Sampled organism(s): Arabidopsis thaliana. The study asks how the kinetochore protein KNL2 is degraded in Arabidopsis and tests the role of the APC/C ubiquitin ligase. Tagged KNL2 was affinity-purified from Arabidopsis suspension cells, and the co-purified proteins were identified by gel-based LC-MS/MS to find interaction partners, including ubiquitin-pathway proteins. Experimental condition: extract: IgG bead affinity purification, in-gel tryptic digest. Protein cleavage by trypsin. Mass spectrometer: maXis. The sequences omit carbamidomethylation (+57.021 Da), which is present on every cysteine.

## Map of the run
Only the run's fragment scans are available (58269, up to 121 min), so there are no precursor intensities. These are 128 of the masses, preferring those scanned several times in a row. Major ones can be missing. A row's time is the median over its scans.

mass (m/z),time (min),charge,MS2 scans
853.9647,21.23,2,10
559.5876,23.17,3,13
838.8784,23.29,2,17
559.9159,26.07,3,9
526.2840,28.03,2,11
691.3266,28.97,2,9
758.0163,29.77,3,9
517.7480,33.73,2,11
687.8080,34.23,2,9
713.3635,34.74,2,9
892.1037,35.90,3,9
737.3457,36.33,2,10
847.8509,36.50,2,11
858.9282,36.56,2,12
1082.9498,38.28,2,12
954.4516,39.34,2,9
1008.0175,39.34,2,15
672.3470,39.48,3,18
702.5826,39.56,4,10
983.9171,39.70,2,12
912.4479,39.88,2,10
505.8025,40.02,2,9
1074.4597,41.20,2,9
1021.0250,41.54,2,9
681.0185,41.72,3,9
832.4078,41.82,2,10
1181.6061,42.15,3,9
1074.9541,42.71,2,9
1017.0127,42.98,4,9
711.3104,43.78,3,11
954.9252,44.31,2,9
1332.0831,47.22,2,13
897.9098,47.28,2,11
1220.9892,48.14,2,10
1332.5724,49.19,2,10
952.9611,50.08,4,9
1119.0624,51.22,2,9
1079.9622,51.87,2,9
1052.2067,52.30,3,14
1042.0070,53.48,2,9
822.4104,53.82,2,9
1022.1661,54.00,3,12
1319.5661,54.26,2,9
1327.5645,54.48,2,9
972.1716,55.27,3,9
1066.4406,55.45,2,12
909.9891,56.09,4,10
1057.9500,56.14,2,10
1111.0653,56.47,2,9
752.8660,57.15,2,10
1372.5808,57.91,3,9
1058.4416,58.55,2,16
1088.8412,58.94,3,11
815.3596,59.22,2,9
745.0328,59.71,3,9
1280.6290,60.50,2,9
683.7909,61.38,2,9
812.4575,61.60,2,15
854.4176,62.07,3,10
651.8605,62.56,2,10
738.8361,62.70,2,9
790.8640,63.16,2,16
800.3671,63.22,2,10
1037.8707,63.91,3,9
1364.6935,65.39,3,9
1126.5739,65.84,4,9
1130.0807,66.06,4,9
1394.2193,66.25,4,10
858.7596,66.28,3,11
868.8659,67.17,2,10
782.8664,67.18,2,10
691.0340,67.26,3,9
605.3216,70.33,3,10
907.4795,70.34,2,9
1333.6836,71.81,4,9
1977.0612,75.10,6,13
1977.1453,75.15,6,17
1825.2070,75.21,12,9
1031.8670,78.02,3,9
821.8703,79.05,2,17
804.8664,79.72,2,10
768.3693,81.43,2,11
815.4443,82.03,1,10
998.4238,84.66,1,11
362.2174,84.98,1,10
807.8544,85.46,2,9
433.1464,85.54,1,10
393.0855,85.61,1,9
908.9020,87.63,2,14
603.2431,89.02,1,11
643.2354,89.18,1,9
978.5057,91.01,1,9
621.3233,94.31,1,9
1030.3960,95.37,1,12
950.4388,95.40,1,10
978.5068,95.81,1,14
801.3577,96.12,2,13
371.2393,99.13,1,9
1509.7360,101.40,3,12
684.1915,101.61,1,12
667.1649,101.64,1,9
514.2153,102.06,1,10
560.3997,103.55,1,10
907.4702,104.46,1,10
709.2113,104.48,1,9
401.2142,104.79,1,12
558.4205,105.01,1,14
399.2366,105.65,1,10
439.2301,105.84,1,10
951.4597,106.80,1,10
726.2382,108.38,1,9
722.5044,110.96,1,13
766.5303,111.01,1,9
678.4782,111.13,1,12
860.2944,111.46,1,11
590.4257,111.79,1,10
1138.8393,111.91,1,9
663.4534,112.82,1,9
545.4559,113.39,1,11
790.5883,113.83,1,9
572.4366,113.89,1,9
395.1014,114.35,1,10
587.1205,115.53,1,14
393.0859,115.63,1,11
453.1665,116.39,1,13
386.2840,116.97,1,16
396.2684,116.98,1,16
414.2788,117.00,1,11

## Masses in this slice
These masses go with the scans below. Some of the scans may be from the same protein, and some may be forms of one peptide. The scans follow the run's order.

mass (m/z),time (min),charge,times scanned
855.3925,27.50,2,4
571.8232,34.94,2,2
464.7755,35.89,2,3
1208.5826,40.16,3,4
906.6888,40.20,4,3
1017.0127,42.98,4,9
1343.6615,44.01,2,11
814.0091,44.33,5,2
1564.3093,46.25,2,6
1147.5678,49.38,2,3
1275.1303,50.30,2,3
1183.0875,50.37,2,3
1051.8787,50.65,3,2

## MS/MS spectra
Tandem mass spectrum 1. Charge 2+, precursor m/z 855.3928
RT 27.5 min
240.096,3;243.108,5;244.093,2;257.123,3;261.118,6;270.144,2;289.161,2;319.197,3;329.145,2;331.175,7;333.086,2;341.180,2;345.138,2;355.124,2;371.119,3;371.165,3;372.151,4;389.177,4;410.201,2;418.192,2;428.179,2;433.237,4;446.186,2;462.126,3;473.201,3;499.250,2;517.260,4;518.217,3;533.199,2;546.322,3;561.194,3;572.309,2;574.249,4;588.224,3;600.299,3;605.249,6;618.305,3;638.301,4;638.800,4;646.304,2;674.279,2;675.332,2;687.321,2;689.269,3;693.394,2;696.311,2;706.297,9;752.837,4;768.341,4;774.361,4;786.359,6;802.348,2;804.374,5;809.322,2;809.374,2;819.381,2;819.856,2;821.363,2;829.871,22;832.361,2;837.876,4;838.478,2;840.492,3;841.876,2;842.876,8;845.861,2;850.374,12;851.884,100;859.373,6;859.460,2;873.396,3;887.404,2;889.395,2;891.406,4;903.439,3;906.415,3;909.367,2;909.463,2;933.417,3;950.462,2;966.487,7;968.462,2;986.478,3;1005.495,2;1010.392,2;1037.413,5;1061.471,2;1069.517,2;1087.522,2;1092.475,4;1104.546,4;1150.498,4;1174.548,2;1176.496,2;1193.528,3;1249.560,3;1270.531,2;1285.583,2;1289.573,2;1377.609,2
Shortlist:
  VTSASATGESLTSEQQN | 0.99
Source protein: Kinetochore-associated protein KNL-2 homolog (KNL2, F4KCE9)
Annotation:
| m/z | ion |
|---|---|
| 261.12 | y2 |
| 389.18 | y3 |
| 518.22 | y4 |
| 605.25 | y5 |
| 706.30 | y6 |
| 819.38 | y7 |
| 906.42 | y8 |
| 1092.48 | y10 |
| 1193.53 | y11 |
| 517.26 | b6 |
| 618.31 | b7 |
| 675.33 | b8 |
| 804.37 | b9 |
| 891.41 | b10 |
| 243.11 | y2-18 |
| 244.09 | y2-17 |
| 371.17 | y3-18 |
| 372.15 | y3-17 |
| 588.22 | y5-17 |
| 689.27 | y6-17 |
| 802.35 | y7-17 |
| 889.40 | y8-17 |
| 1176.50 | y11-17 |
| 270.14 | b3-18 |
| 341.18 | b4-18 |
| 499.25 | b6-18 |
| 600.30 | b7-18 |
| 786.36 | b9-18 |
| 873.40 | b10-18 |
| 986.48 | b11-18 |
| 1087.52 | b12-18 |
| 1174.55 | b13-18 |
| 345.14 | internal SEQ |
| 446.19 | internal TSEQ |
| 473.20 | internal SEQQ |

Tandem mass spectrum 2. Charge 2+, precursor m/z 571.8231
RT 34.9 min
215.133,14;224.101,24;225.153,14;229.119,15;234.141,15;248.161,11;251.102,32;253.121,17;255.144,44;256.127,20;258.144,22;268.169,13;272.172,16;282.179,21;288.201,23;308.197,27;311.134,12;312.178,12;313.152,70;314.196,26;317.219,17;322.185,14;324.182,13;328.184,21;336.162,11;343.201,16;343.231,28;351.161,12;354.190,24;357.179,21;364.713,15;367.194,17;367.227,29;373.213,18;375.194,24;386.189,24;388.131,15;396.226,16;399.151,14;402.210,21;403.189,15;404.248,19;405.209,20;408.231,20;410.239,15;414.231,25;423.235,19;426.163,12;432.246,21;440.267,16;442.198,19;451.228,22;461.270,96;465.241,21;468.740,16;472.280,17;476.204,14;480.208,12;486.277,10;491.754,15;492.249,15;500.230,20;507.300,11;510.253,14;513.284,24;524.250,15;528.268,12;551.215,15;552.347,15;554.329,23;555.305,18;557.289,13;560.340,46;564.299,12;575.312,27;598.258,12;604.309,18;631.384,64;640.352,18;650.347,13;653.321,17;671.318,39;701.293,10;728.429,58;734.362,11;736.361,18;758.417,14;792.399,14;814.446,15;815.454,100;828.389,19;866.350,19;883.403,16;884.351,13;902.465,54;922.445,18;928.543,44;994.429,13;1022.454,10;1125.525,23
Shortlist:
  DVISPAVGSGIK | 0.99
Source protein: Kinetochore-associated protein KNL-2 homolog (KNL2, F4KCE9)
Annotation:
| m/z | ion |
|---|---|
| 317.22 | y3 |
| 404.25 | y4 |
| 461.27 | y5 |
| 560.34 | y6 |
| 631.38 | y7 |
| 728.43 | y8 |
| 364.71 | y8^2+ |
| 815.45 | y9 |
| 408.23 | y9^2+ |
| 928.54 | y10 |
| 328.18 | b3 |
| 256.13 | internal SPA |
| 258.14 | internal SGI |

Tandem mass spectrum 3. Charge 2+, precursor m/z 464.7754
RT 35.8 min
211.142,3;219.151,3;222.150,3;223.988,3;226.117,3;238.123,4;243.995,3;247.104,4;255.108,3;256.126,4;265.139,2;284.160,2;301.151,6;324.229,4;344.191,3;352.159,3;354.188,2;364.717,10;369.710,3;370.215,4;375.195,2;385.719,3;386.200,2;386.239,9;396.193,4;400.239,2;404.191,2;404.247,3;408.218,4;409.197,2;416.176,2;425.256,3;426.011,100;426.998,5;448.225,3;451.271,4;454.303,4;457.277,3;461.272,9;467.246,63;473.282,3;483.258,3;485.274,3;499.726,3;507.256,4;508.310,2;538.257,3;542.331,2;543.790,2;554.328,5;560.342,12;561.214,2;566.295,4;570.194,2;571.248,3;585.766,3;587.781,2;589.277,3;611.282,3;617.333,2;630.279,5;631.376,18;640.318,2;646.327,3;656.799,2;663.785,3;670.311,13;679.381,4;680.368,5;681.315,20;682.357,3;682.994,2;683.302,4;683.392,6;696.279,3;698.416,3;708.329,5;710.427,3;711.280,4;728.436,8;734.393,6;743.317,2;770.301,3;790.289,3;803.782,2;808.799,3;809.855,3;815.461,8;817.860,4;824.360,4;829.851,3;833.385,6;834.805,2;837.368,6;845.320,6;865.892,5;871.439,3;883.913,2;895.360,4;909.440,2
Compared with scan 2, this peptide measures about 214.10 Da lighter. Recurring here: scan 2's y4, y5, y6, y7, y8, y8^2+ and y9.
Shortlist:
  ISPAVGSGIK | 0.90
Source protein: Kinetochore-associated protein KNL-2 homolog (KNL2, F4KCE9)
Annotation:
| m/z | ion |
|---|---|
| 404.25 | y4 |
| 461.27 | y5 |
| 560.34 | y6 |
| 631.38 | y7 |
| 728.44 | y8 |
| 364.72 | y8^2+ |
| 815.46 | y9 |
| 386.24 | y4-18 |
| 542.33 | y6-18 |
| 710.43 | y8-18 |

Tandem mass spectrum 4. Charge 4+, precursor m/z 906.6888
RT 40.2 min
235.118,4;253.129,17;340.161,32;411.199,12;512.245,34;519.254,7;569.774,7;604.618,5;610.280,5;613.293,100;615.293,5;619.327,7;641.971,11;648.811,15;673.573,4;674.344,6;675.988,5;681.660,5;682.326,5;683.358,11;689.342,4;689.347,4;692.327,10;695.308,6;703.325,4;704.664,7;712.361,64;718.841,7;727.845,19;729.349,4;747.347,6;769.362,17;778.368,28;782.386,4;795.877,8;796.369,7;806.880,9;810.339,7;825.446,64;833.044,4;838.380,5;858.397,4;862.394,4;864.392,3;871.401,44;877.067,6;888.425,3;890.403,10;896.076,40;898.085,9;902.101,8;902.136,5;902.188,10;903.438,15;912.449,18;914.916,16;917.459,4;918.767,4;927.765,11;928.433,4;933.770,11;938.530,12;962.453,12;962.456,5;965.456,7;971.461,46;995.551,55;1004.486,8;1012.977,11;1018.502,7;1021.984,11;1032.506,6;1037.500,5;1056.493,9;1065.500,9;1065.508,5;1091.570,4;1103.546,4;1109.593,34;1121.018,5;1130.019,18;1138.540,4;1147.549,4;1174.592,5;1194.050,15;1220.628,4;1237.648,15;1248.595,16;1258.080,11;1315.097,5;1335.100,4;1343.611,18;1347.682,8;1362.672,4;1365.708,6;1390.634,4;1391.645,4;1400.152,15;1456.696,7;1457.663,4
Shortlist:
  HTGADNVDKVTSASATGESLTSEQQNGLLVTTASPH | 0.99
Source protein: Kinetochore-associated protein KNL-2 homolog (KNL2, F4KCE9)
Annotation:
| m/z | ion |
|---|---|
| 253.13 | y2 |
| 340.16 | y3 |
| 411.20 | y4 |
| 512.25 | y5 |
| 613.29 | y6 |
| 712.36 | y7 |
| 825.45 | y8 |
| 938.53 | y9 |
| 995.55 | y10 |
| 1109.59 | y11 |
| 1237.65 | y12 |
| 619.33 | y12^2+ |
| 1365.71 | y13 |
| 683.36 | y13^2+ |
| 695.31 | b7 |
| 810.34 | b8 |
| 1037.50 | b10 |
| 519.25 | b10^2+ |
| 1138.54 | b11 |
| 569.77 | b11^2+ |
| 648.81 | b13^2+ |
| 692.33 | b14^2+ |
| 727.85 | b15^2+ |
| 778.37 | b16^2+ |
| 806.88 | b17^2+ |
| 871.40 | b18^2+ |
| 914.92 | b19^2+ |
| 610.28 | b19^3+ |
| 971.46 | b20^2+ |
| 1021.98 | b21^2+ |
| 681.66 | b21^3+ |
| 1065.50 | b22^2+ |
| 1130.02 | b23^2+ |
| 1194.05 | b24^2+ |
| 796.37 | b24^3+ |
| 1258.08 | b25^2+ |
| 1315.10 | b26^2+ |
| 877.07 | b26^3+ |
| 1343.61 | b27^2+ |
| 896.08 | b27^3+ |
| 1400.15 | b28^2+ |
| 933.77 | b28^3+ |
| 1456.70 | b29^2+ |
| 1004.49 | b30^3+ |
| 235.12 | y2-18 |
| 1220.63 | y12-17 |
| 782.39 | y15-18^2+ |
| 718.84 | b15-18^2+ |
| 769.36 | b16-18^2+ |
| 862.39 | b18-18^2+ |
| 962.46 | b20-18^2+ |
| 1012.98 | b21-18^2+ |
| 1056.49 | b22-18^2+ |
| 1121.02 | b23-18^2+ |
| 1335.10 | b27-17^2+ |
| 1391.65 | b28-17^2+ |
| 902.19 | prec-18^4+ |

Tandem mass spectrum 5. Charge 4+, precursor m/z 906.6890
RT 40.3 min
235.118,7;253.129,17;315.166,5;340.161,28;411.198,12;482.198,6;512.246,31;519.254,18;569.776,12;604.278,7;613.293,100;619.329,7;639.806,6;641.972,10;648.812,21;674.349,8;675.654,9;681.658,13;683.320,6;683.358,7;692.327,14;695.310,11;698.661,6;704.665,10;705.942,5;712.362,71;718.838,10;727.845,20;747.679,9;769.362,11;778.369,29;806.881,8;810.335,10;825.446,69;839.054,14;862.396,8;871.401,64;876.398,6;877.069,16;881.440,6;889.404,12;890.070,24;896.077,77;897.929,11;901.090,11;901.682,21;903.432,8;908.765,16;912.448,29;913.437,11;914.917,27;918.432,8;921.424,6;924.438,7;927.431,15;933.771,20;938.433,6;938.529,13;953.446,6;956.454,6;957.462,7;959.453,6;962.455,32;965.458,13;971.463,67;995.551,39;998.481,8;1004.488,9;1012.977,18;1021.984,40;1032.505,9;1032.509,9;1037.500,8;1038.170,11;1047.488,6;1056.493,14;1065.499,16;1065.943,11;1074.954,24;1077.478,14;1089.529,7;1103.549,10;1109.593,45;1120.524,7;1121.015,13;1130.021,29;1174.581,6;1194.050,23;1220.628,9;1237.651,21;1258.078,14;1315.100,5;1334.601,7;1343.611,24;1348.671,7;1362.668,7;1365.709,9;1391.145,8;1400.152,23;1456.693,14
Same precursor as scan 4 and at about the same time. The peaks in common include that scan's y8, y9, y10, y11, y12, y12^2+, y13 and y13^2+.
Shortlist:
  HTGADNVDKVTSASATGESLTSEQQNGLLVTTASPH | 0.99
Source protein: Kinetochore-associated protein KNL-2 homolog (KNL2, F4KCE9)
Annotation:
| m/z | ion |
|---|---|
| 253.13 | y2 |
| 340.16 | y3 |
| 411.20 | y4 |
| 512.25 | y5 |
| 613.29 | y6 |
| 712.36 | y7 |
| 825.45 | y8 |
| 938.53 | y9 |
| 995.55 | y10 |
| 1109.59 | y11 |
| 1237.65 | y12 |
| 619.33 | y12^2+ |
| 1365.71 | y13 |
| 683.36 | y13^2+ |
| 482.20 | b5 |
| 695.31 | b7 |
| 810.34 | b8 |
| 938.43 | b9 |
| 1037.50 | b10 |
| 519.25 | b10^2+ |
| 569.78 | b11^2+ |
| 648.81 | b13^2+ |
| 692.33 | b14^2+ |
| 727.85 | b15^2+ |
| 778.37 | b16^2+ |
| 806.88 | b17^2+ |
| 871.40 | b18^2+ |
| 914.92 | b19^2+ |
| 971.46 | b20^2+ |
| 1021.98 | b21^2+ |
| 681.66 | b21^3+ |
| 1065.50 | b22^2+ |
| 1130.02 | b23^2+ |
| 1194.05 | b24^2+ |
| 1258.08 | b25^2+ |
| 839.05 | b25^3+ |
| 1315.10 | b26^2+ |
| 877.07 | b26^3+ |
| 1343.61 | b27^2+ |
| 896.08 | b27^3+ |
| 1400.15 | b28^2+ |
| 933.77 | b28^3+ |
| 1456.69 | b29^2+ |
| 1004.49 | b30^3+ |
| 1038.17 | b31^3+ |
| 235.12 | y2-18 |
| 1220.63 | y12-17 |
| 674.35 | y13-18^2+ |
| 639.81 | b13-18^2+ |
| 683.32 | b14-18^2+ |
| 718.84 | b15-18^2+ |
| 769.36 | b16-18^2+ |
| 862.40 | b18-18^2+ |
| 962.46 | b20-18^2+ |
| 1012.98 | b21-18^2+ |
| 1056.49 | b22-18^2+ |
| 1121.02 | b23-18^2+ |
| 1334.60 | b27-18^2+ |
| 1391.15 | b28-18^2+ |

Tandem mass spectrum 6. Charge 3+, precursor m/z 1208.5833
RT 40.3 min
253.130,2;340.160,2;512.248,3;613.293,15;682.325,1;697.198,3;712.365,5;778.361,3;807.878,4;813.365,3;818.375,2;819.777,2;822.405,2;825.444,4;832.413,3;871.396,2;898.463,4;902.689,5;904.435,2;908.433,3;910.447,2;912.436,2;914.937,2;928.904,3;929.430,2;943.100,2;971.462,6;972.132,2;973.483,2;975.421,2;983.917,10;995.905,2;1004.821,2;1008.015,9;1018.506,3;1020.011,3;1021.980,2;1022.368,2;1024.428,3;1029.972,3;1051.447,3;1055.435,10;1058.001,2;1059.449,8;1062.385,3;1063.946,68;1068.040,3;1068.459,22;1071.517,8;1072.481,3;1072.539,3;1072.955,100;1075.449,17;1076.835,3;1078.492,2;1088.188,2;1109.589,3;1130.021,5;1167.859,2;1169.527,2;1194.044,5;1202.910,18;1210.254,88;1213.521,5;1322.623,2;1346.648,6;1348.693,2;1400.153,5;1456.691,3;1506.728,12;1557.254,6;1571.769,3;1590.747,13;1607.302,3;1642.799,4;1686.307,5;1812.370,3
Same neutral mass as scan 5, at another charge and at about the same time. Shared peaks include scan 5's b29^2+, y2, y3, y5, y6, y7, y8 and y11.
Shortlist:
  HTGADNVDKVTSASATGESLTSEQQNGLLVTTASPH | 0.90
Source protein: Kinetochore-associated protein KNL-2 homolog (KNL2, F4KCE9)
Annotation:
| m/z | ion |
|---|---|
| 253.13 | y2 |
| 340.16 | y3 |
| 512.25 | y5 |
| 613.29 | y6 |
| 712.37 | y7 |
| 825.44 | y8 |
| 1109.59 | y11 |
| 898.46 | y17^2+ |
| 1571.77 | y31^2+ |
| 778.36 | b16^2+ |
| 871.40 | b18^2+ |
| 971.46 | b20^2+ |
| 1021.98 | b21^2+ |
| 1130.02 | b23^2+ |
| 1194.04 | b24^2+ |
| 1400.15 | b28^2+ |
| 1456.69 | b29^2+ |
| 1607.30 | b32^2+ |
| 1642.80 | b33^2+ |
| 1686.31 | b34^2+ |
| 1348.69 | y13-17 |
| 1202.91 | prec-17^3+ |
| 1812.37 | prec^2+ |

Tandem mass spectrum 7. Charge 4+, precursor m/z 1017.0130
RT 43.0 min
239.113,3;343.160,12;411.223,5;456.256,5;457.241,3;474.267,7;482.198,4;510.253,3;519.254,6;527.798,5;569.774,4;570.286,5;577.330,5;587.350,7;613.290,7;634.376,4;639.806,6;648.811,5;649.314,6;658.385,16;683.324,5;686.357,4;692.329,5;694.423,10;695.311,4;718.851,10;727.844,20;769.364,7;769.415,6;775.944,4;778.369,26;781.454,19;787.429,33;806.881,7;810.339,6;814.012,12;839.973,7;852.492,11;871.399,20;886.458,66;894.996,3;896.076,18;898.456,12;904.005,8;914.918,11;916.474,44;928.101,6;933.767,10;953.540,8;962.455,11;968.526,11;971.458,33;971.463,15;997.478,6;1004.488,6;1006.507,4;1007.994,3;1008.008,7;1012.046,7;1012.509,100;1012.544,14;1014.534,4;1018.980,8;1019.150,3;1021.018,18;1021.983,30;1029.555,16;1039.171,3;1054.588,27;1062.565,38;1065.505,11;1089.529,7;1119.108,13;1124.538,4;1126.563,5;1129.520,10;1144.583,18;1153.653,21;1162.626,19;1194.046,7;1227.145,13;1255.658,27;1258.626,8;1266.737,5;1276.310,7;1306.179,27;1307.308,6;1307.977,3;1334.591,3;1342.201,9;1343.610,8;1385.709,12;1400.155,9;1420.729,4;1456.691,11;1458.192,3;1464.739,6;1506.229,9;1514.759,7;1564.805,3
Against scan 6, this peptide measures about 441.29 Da heavier. The peaks in common include scan 6's b16^2+, b18^2+, b20^2+, b21^2+, b24^2+, b28^2+ and b29^2+. Shifted by that mass: that scan's y2 to 694.42 (y6 here), y3 to 781.45 (y7 here), y5 to 953.54 (y9 here), y6 to 1054.59 (y10 here), y7 to 1153.65 (y11 here).
Shortlist:
  HTGADNVDKVTSASATGESLTSEQQNGLLVTTASPHSLLK | 0.99
Source protein: Kinetochore-associated protein KNL-2 homolog (KNL2, F4KCE9)
Annotation:
| m/z | ion |
|---|---|
| 694.42 | y6 |
| 781.45 | y7 |
| 852.49 | y8 |
| 953.54 | y9 |
| 1054.59 | y10 |
| 527.80 | y10^2+ |
| 1153.65 | y11 |
| 577.33 | y11^2+ |
| 1266.74 | y12 |
| 775.94 | y15^2+ |
| 839.97 | y16^2+ |
| 904.01 | y17^2+ |
| 968.53 | y18^2+ |
| 1012.05 | y19^2+ |
| 1062.57 | y20^2+ |
| 1119.11 | y21^2+ |
| 1162.63 | y22^2+ |
| 1227.15 | y23^2+ |
| 1255.66 | y24^2+ |
| 1306.18 | y25^2+ |
| 1420.73 | y28^2+ |
| 1514.76 | y30^2+ |
| 1276.31 | y38^3+ |
| 239.11 | b2 |
| 482.20 | b5 |
| 695.31 | b7 |
| 810.34 | b8 |
| 519.25 | b10^2+ |
| 569.77 | b11^2+ |
| 613.29 | b12^2+ |
| 648.81 | b13^2+ |
| 692.33 | b14^2+ |
| 727.84 | b15^2+ |
| 778.37 | b16^2+ |
| 806.88 | b17^2+ |
| 871.40 | b18^2+ |
| 914.92 | b19^2+ |
| 971.46 | b20^2+ |
| 1021.98 | b21^2+ |
| 1065.51 | b22^2+ |
| 1194.05 | b24^2+ |
| 1343.61 | b27^2+ |
| 896.08 | b27^3+ |
| 1400.16 | b28^2+ |
| 933.77 | b28^3+ |
| 1456.69 | b29^2+ |
| 1506.23 | b30^2+ |
| 1004.49 | b30^3+ |
| 1124.54 | b34^3+ |
| 895.00 | y17-18^2+ |
| 510.25 | b10-18^2+ |
| 639.81 | b13-18^2+ |
| 683.32 | b14-18^2+ |
| 769.36 | b16-18^2+ |
| 962.46 | b20-18^2+ |
| 1012.51 | prec-18^4+ |
| 457.24 | internal NVDK |
| 649.31 | b13^2+ isotope |
| 1012.54 | y19^2+ isotope |

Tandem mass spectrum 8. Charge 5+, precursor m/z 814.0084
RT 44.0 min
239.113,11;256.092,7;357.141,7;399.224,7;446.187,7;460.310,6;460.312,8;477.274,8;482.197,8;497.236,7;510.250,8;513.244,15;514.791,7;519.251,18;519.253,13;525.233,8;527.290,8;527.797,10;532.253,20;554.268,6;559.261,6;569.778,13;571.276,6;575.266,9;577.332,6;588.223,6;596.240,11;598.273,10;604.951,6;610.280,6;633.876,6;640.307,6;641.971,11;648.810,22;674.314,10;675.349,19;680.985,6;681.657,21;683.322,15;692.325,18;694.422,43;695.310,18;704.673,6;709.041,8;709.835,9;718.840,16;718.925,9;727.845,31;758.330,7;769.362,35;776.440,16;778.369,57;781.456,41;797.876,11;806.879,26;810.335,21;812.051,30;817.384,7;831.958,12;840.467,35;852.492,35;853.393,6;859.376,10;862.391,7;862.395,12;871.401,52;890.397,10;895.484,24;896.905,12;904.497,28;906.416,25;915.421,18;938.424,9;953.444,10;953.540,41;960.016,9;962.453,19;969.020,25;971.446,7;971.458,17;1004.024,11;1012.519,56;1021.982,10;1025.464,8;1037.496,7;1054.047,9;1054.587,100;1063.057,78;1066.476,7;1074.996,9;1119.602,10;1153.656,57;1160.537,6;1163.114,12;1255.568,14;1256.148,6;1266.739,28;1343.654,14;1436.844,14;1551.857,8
Relative to scan 7, the neutral mass is about 0.98 Da heavier. The peaks in common include scan 7's y7, y8, y9, y10, y10^2+, y11, y11^2+ and y12. Moved by the same mass, divided by the ion's charge: that scan's y15^2+ to 776.44, y16^2+ to 840.47, y17^2+ to 904.50, y18^2+ to 969.02, y20^2+ to 1063.06.
Shortlist:
  HTGADNVDKVTSASATGESLTSEQQN[Deamidated]GLLVTTASPHSLLK | 0.99
Source protein: Kinetochore-associated protein KNL-2 homolog (KNL2, F4KCE9)
Annotation:
| m/z | ion |
|---|---|
| 460.31 | y4 |
| 694.42 | y6 |
| 781.46 | y7 |
| 852.49 | y8 |
| 953.54 | y9 |
| 477.27 | y9^2+ |
| 1054.59 | y10 |
| 527.80 | y10^2+ |
| 1153.66 | y11 |
| 577.33 | y11^2+ |
| 1266.74 | y12 |
| 633.88 | y12^2+ |
| 1436.84 | y14 |
| 718.93 | y14^2+ |
| 1551.86 | y15 |
| 776.44 | y15^2+ |
| 840.47 | y16^2+ |
| 904.50 | y17^2+ |
| 969.02 | y18^2+ |
| 1063.06 | y20^2+ |
| 709.04 | y20^3+ |
| 1119.60 | y21^2+ |
| 1163.11 | y22^2+ |
| 1256.15 | y24^2+ |
| 239.11 | b2 |
| 482.20 | b5 |
| 596.24 | b6 |
| 695.31 | b7 |
| 810.34 | b8 |
| 938.42 | b9 |
| 1037.50 | b10 |
| 519.25 | b10^2+ |
| 569.78 | b11^2+ |
| 648.81 | b13^2+ |
| 692.33 | b14^2+ |
| 727.85 | b15^2+ |
| 778.37 | b16^2+ |
| 519.25 | b16^3+ |
| 806.88 | b17^2+ |
| 871.40 | b18^2+ |
| 610.28 | b19^3+ |
| 971.46 | b20^2+ |
| 1021.98 | b21^2+ |
| 681.66 | b21^3+ |
| 831.96 | y16-17^2+ |
| 895.48 | y17-18^2+ |
| 960.02 | y18-18^2+ |
| 1004.02 | y19-17^2+ |
| 1054.05 | y20-18^2+ |
| 510.25 | b10-18^2+ |
| 683.32 | b14-18^2+ |
| 718.84 | b15-18^2+ |
| 769.36 | b16-18^2+ |
| 797.88 | b17-18^2+ |
| 862.40 | b18-18^2+ |
| 962.45 | b20-18^2+ |
| 399.22 | internal N[Deamidated]GLL |
| 446.19 | internal TSEQ |

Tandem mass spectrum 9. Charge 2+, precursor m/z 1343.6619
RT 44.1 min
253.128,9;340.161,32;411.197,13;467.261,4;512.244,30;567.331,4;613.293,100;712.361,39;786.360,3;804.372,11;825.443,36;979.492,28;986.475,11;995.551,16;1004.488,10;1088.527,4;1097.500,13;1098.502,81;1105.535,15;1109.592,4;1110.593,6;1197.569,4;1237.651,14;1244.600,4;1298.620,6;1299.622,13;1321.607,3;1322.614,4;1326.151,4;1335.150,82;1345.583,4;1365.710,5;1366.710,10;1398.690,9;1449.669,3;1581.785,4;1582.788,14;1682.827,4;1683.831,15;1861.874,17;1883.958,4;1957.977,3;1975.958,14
Against scan 4, this peptide measures about 937.42 Da lighter. Recurring here: scan 4's y5, y6, y7, y8, y10, y11, y12 and y13.
Shortlist:
  VTSASATGESLTSEQQNGLLVTTASPH | 0.99
Source protein: Kinetochore-associated protein KNL-2 homolog (KNL2, F4KCE9)
Annotation:
| m/z | ion |
|---|---|
| 253.13 | y2 |
| 340.16 | y3 |
| 411.20 | y4 |
| 512.24 | y5 |
| 613.29 | y6 |
| 712.36 | y7 |
| 825.44 | y8 |
| 995.55 | y10 |
| 1109.59 | y11 |
| 1237.65 | y12 |
| 1365.71 | y13 |
| 1581.79 | y15 |
| 1682.83 | y16 |
| 804.37 | b9 |
| 1004.49 | b11 |
| 1105.54 | b12 |
| 1321.61 | b14 |
| 1449.67 | b15 |
| 1861.87 | b19 |
| 786.36 | b9-18 |
| 986.48 | b11-18 |
| 1335.15 | prec-17^2+ |
| 1110.59 | y11 isotope |
| 1322.61 | b14 isotope |

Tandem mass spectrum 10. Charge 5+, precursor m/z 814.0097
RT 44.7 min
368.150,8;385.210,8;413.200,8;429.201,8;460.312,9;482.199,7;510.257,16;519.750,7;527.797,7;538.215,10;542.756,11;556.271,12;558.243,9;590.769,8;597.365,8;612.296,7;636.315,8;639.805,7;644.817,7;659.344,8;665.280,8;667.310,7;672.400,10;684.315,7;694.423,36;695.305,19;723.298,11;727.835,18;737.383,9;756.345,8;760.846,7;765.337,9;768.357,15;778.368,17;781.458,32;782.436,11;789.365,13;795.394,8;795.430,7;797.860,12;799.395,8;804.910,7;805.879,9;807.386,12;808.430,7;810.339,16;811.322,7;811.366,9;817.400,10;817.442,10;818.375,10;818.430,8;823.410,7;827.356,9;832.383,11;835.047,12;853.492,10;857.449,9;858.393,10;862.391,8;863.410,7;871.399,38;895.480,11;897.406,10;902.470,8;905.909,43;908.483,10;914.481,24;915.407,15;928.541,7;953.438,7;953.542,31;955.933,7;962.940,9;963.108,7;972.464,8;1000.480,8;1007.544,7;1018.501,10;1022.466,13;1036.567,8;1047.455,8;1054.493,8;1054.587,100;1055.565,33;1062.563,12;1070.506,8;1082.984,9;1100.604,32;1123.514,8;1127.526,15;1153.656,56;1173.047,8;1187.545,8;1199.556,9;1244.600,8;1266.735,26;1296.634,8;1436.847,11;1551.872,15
The same precursor as scan 8. Recurring here: that scan's y7, y9, y10, y10^2+, y11, y12, y14 and y15.
Shortlist:
  HTGADNVDKVTSASATGESLTSEQQN[Deamidated]GLLVTTASPHSLLK | 0.80
  HTGADNVDKVTSASATGESLTSEQQNGLLVTTASPHSLLK at M+1 | 0.05
Either deamidation, or the instrument picked a heavier isotope.
Source protein: Kinetochore-associated protein KNL-2 homolog (KNL2, F4KCE9)
Annotation for the leading candidate:
| m/z | ion |
|---|---|
| 460.31 | y4 |
| 597.37 | y5 |
| 694.42 | y6 |
| 781.46 | y7 |
| 953.54 | y9 |
| 1054.59 | y10 |
| 527.80 | y10^2+ |
| 1153.66 | y11 |
| 1266.74 | y12 |
| 1436.85 | y14 |
| 1551.87 | y15 |
| 482.20 | b5 |
| 695.31 | b7 |
| 810.34 | b8 |
| 1296.63 | b13 |
| 727.84 | b15^2+ |
| 778.37 | b16^2+ |
| 871.40 | b18^2+ |
| 1036.57 | y10-18 |
| 895.48 | y17-18^2+ |
| 639.81 | b13-18^2+ |
| 862.39 | b18-18^2+ |
| 905.91 | b19-18^2+ |
| 962.94 | b20-17^2+ |
| 667.31 | a7 |

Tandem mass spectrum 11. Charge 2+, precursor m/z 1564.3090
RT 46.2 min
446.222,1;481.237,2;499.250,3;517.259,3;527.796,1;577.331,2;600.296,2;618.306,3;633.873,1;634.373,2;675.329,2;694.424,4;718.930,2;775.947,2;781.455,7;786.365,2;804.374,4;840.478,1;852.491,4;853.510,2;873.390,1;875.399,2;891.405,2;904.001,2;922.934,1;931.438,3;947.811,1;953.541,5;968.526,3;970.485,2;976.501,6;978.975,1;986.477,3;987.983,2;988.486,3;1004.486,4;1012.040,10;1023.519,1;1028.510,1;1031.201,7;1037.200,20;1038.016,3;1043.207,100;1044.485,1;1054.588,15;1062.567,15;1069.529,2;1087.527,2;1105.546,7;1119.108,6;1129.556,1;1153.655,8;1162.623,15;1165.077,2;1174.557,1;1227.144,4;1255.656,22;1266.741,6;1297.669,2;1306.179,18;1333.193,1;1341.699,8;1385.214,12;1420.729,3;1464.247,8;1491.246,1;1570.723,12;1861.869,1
Compared with scan 9, the neutral mass is about 441.29 Da heavier. The peaks in common include scan 9's b9, b11 and b19. Shifted by that mass: that scan's y2 to 694.42 (y6 here), y3 to 781.46 (y7 here), y4 to 852.49 (y8 here), y5 to 953.54 (y9 here), y6 to 1054.59 (y10 here).
Shortlist:
  VTSASATGESLTSEQQNGLLVTTASPHSLLK | 0.99
Source protein: Kinetochore-associated protein KNL-2 homolog (KNL2, F4KCE9)
Annotation:
| m/z | ion |
|---|---|
| 694.42 | y6 |
| 781.46 | y7 |
| 852.49 | y8 |
| 953.54 | y9 |
| 1054.59 | y10 |
| 1153.66 | y11 |
| 1266.74 | y12 |
| 775.95 | y15^2+ |
| 904.00 | y17^2+ |
| 968.53 | y18^2+ |
| 1012.04 | y19^2+ |
| 1062.57 | y20^2+ |
| 1119.11 | y21^2+ |
| 1162.62 | y22^2+ |
| 1227.14 | y23^2+ |
| 1255.66 | y24^2+ |
| 1306.18 | y25^2+ |
| 1341.70 | y26^2+ |
| 1385.21 | y27^2+ |
| 1420.73 | y28^2+ |
| 1464.25 | y29^2+ |
| 446.22 | b5 |
| 517.26 | b6 |
| 618.31 | b7 |
| 675.33 | b8 |
| 804.37 | b9 |
| 891.41 | b10 |
| 1004.49 | b11 |
| 1861.87 | b19 |
| 1491.25 | b30^2+ |
| 1297.67 | y25-17^2+ |
| 1333.19 | y26-17^2+ |
| 499.25 | b6-18 |
| 600.30 | b7-18 |
| 786.37 | b9-18 |
| 873.39 | b10-18 |
| 986.48 | b11-18 |
| 1087.53 | b12-18 |
| 1174.56 | b13-18 |

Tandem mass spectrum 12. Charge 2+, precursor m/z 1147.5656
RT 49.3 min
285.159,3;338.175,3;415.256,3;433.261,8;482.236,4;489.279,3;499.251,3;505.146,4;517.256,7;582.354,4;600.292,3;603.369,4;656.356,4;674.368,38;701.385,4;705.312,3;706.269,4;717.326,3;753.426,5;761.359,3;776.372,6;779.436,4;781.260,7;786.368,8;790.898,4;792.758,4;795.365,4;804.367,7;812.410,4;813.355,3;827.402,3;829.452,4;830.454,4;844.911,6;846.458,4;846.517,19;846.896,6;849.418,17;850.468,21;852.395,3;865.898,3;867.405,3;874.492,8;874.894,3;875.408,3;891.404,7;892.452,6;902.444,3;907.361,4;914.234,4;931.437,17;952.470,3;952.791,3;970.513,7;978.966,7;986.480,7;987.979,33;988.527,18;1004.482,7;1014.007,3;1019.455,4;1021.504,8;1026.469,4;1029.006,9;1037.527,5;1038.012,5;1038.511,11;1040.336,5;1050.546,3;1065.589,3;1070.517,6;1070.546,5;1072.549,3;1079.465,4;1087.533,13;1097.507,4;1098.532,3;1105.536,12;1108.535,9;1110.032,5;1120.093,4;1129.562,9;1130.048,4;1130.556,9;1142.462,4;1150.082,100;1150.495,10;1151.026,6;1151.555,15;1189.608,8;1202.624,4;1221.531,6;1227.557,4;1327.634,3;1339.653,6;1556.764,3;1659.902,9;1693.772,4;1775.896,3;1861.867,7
Against scan 9, this peptide measures about 392.19 Da lighter. Recurring here: scan 9's b9, b11, b12 and b19. Moved by the same mass: that scan's y8 to 433.26 (y4 here), y10 to 603.37 (y6 here), y15 to 1189.61 (y11 here).
Shortlist:
  VTSASATGESLTSEQQNGLLVTT | 0.90
Source protein: Kinetochore-associated protein KNL-2 homolog (KNL2, F4KCE9)
Annotation:
| m/z | ion |
|---|---|
| 433.26 | y4 |
| 603.37 | y6 |
| 1189.61 | y11 |
| 517.26 | b6 |
| 804.37 | b9 |
| 891.40 | b10 |
| 1004.48 | b11 |
| 1105.54 | b12 |
| 1861.87 | b19 |
| 415.26 | y4-18 |
| 499.25 | b6-18 |
| 600.29 | b7-18 |
| 786.37 | b9-18 |
| 986.48 | b11-18 |
| 1087.53 | b12-18 |
| 776.37 | a9 |

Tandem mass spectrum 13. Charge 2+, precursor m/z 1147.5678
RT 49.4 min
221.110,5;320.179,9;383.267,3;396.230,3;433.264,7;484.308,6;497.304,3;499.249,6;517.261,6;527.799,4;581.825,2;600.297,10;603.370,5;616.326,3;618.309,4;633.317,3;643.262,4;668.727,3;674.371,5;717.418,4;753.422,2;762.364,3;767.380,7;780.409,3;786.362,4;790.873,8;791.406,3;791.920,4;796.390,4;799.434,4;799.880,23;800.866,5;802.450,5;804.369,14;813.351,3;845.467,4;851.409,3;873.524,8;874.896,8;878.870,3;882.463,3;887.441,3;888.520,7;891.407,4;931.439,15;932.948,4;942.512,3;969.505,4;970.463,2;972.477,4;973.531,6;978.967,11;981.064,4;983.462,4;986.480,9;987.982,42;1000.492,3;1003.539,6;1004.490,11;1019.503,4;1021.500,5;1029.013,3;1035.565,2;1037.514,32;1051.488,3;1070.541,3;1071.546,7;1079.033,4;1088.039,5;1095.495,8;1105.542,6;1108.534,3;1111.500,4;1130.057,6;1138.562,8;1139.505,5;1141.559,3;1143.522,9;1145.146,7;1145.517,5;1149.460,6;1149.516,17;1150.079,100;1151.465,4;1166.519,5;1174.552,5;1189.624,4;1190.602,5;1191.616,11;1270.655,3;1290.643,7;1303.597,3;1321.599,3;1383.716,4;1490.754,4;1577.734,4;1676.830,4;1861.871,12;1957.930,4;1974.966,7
Same precursor as scan 12 and at about the same time. The peaks in common include that scan's b9, b10, b11, b12, b19, y4, y6 and y11.
Shortlist:
  VTSASATGESLTSEQQNGLLVTT | 0.99
Source protein: Kinetochore-associated protein KNL-2 homolog (KNL2, F4KCE9)
Annotation:
| m/z | ion |
|---|---|
| 221.11 | y2 |
| 320.18 | y3 |
| 433.26 | y4 |
| 603.37 | y6 |
| 717.42 | y7 |
| 845.47 | y8 |
| 973.53 | y9 |
| 1189.62 | y11 |
| 1290.64 | y12 |
| 1490.75 | y14 |
| 1676.83 | y16 |
| 517.26 | b6 |
| 618.31 | b7 |
| 804.37 | b9 |
| 891.41 | b10 |
| 1004.49 | b11 |
| 1105.54 | b12 |
| 1321.60 | b14 |
| 1577.73 | b16 |
| 1861.87 | b19 |
| 1974.97 | b20 |
| 499.25 | b6-18 |
| 600.30 | b7-18 |
| 786.36 | b9-18 |
| 986.48 | b11-18 |
| 1174.55 | b13-18 |
| 1303.60 | b14-18 |
| 1957.93 | b20-17 |
| 1138.56 | prec-18^2+ |
| 383.27 | internal GLLV |

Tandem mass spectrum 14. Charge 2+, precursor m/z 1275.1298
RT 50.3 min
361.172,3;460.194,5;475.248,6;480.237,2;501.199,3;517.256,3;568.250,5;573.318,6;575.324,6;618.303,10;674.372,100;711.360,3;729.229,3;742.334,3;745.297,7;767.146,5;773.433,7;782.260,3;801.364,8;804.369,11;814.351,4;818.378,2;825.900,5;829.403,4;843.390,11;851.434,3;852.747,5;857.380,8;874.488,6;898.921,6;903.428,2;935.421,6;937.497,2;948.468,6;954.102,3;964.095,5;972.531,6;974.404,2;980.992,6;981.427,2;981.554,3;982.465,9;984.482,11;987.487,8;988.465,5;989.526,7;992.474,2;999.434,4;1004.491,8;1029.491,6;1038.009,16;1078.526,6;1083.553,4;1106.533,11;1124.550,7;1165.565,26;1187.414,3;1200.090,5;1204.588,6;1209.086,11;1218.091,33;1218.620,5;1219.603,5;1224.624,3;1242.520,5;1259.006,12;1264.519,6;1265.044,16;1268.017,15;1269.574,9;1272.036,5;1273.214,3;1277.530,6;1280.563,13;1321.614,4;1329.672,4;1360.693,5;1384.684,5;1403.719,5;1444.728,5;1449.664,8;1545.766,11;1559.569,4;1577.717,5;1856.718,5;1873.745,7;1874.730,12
Against scan 9, the neutral mass is about 137.06 Da lighter. Shared peaks include that scan's b9, b11, b14 and b15. Shifted by that mass: that scan's y11 to 972.53 (y10 here), y15 to 1444.73 (y14 here), y16 to 1545.77 (y15 here).
Shortlist:
  VTSASATGESLTSEQQNGLLVTTASP | 0.90
Source protein: Kinetochore-associated protein KNL-2 homolog (KNL2, F4KCE9)
Annotation:
| m/z | ion |
|---|---|
| 972.53 | y10 |
| 1444.73 | y14 |
| 1545.77 | y15 |
| 517.26 | b6 |
| 618.30 | b7 |
| 804.37 | b9 |
| 1004.49 | b11 |
| 1321.61 | b14 |
| 1449.66 | b15 |
| 1577.72 | b16 |
| 1083.55 | y11-17 |

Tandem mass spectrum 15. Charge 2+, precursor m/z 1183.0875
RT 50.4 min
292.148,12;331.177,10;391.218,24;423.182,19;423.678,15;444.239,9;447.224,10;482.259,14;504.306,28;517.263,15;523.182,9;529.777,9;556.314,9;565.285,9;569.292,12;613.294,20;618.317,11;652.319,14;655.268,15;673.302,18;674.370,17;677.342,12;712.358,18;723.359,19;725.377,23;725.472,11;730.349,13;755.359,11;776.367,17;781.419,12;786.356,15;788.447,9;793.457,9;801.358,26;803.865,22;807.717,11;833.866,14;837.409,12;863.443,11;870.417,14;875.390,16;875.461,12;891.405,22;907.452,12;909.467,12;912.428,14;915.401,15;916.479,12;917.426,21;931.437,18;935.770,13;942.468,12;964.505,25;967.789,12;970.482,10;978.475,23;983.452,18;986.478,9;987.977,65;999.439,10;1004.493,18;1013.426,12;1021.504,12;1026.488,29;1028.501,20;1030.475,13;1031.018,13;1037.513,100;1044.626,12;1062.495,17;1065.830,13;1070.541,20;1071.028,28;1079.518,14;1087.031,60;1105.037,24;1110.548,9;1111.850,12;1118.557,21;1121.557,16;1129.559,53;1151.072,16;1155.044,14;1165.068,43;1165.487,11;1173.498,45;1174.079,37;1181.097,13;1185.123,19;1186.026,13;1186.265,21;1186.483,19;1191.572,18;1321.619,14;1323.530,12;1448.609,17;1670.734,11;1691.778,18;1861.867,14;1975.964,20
Against scan 13, this peptide measures about 71.04 Da heavier. The peaks in common include that scan's b6, b7, b10, b11, b14 and b19. Moved by the same mass: that scan's y2 to 292.15 (y3 here), y3 to 391.22 (y4 here), y4 to 504.31 (y5 here), y7 to 788.45 (y8 here).
Shortlist:
  VTSASATGESLTSEQQNGLLVTTA | 0.90
Source protein: Kinetochore-associated protein KNL-2 homolog (KNL2, F4KCE9)
Annotation:
| m/z | ion |
|---|---|
| 292.15 | y3 |
| 391.22 | y4 |
| 504.31 | y5 |
| 788.45 | y8 |
| 517.26 | b6 |
| 618.32 | b7 |
| 891.41 | b10 |
| 1004.49 | b11 |
| 1321.62 | b14 |
| 1691.78 | b17 |
| 1861.87 | b19 |
| 786.36 | b9-18 |
| 986.48 | b11-18 |
| 1174.08 | prec-18^2+ |

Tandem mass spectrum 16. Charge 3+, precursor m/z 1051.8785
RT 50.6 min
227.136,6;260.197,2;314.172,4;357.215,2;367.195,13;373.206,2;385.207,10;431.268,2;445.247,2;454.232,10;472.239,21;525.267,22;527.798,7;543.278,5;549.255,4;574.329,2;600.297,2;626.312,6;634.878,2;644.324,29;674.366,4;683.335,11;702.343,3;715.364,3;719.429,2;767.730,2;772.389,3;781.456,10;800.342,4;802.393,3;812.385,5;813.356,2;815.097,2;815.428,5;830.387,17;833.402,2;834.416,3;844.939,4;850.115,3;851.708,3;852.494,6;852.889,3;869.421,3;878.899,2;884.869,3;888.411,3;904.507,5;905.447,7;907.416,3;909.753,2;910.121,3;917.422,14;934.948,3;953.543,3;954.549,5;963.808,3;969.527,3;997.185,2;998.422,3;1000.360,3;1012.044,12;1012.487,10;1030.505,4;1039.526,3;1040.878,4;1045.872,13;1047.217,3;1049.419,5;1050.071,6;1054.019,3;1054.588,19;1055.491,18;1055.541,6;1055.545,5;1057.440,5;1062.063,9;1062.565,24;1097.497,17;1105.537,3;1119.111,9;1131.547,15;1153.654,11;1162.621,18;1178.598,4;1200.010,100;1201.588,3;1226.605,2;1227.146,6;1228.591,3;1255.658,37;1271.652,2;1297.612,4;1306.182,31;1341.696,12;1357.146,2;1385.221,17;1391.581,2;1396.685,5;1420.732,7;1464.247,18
Relative to scan 11, this peptide measures about 26.01 Da heavier. Recurring here: that scan's y22^2+, y23^2+, y24^2+, y25^2+, y26^2+, y27^2+, y28^2+ and y29^2+. Shifted by that mass: that scan's b5 to 472.24, b6 to 543.28, b7 to 644.32, b9 to 830.39, b10 to 917.42.
Shortlist:
  [Delta:H(2)C(2)]-VTSASATGESLTSEQQNGLLVTTASPHSLLK | 0.90
Source protein: Kinetochore-associated protein KNL-2 homolog (KNL2, F4KCE9)
Annotation:
| m/z | ion |
|---|---|
| 260.20 | y2 |
| 781.46 | y7 |
| 852.49 | y8 |
| 953.54 | y9 |
| 1054.59 | y10 |
| 527.80 | y10^2+ |
| 1153.65 | y11 |
| 1012.04 | y19^2+ |
| 1062.57 | y20^2+ |
| 1119.11 | y21^2+ |
| 1162.62 | y22^2+ |
| 1227.15 | y23^2+ |
| 1255.66 | y24^2+ |
| 1306.18 | y25^2+ |
| 1341.70 | y26^2+ |
| 1385.22 | y27^2+ |
| 1420.73 | y28^2+ |
| 1464.25 | y29^2+ |
| 227.14 | b2 |
| 314.17 | b3 |
| 385.21 | b4 |
| 472.24 | b5 |
| 543.28 | b6 |
| 644.32 | b7 |
| 830.39 | b9 |
| 917.42 | b10 |
| 1030.51 | b11 |
| 1131.55 | b12 |
| 367.20 | b4-18 |
| 454.23 | b5-18 |
| 525.27 | b6-18 |
| 626.31 | b7-18 |
| 683.34 | b8-18 |
| 812.39 | b9-18 |
| 1012.49 | b11-18 |
| 357.22 | a4 |
| 802.39 | a9 |
| 1045.87 | prec-18^3+ |
| 373.21 | internal VTTA |

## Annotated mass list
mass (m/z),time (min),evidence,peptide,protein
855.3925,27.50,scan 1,VTSASATGESLTSEQQN,KNL2
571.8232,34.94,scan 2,DVISPAVGSGIK,KNL2
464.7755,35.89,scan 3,ISPAVGSGIK,KNL2
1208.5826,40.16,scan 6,HTGADNVDKVTSASATGESLTSEQQNGLLVTTASPH,KNL2
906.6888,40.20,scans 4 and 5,HTGADNVDKVTSASATGESLTSEQQNGLLVTTASPH,KNL2
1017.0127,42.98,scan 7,HTGADNVDKVTSASATGESLTSEQQNGLLVTTASPHSLLK,KNL2
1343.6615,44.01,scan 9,VTSASATGESLTSEQQNGLLVTTASPH,KNL2
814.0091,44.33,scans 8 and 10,HTGADNVDKVTSASATGESLTSEQQN[Deamidated]GLLVTTASPHSLLK,KNL2
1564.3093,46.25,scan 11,VTSASATGESLTSEQQNGLLVTTASPHSLLK,KNL2
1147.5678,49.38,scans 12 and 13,VTSASATGESLTSEQQNGLLVTT,KNL2
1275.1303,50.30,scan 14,VTSASATGESLTSEQQNGLLVTTASP,KNL2
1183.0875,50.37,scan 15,VTSASATGESLTSEQQNGLLVTTA,KNL2
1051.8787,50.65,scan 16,[Delta:H(2)C(2)]-VTSASATGESLTSEQQNGLLVTTASPHSLLK,KNL2

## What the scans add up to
- Scans 1, 2, 3, 4, 5, 6, 7, 8, 9, 10, 11, 12, 13, 14, 15 and 16: 10 peptides of Kinetochore-associated protein KNL-2 homolog (KNL2, F4KCE9). These scans cover residues 281-332 of its 598 residues.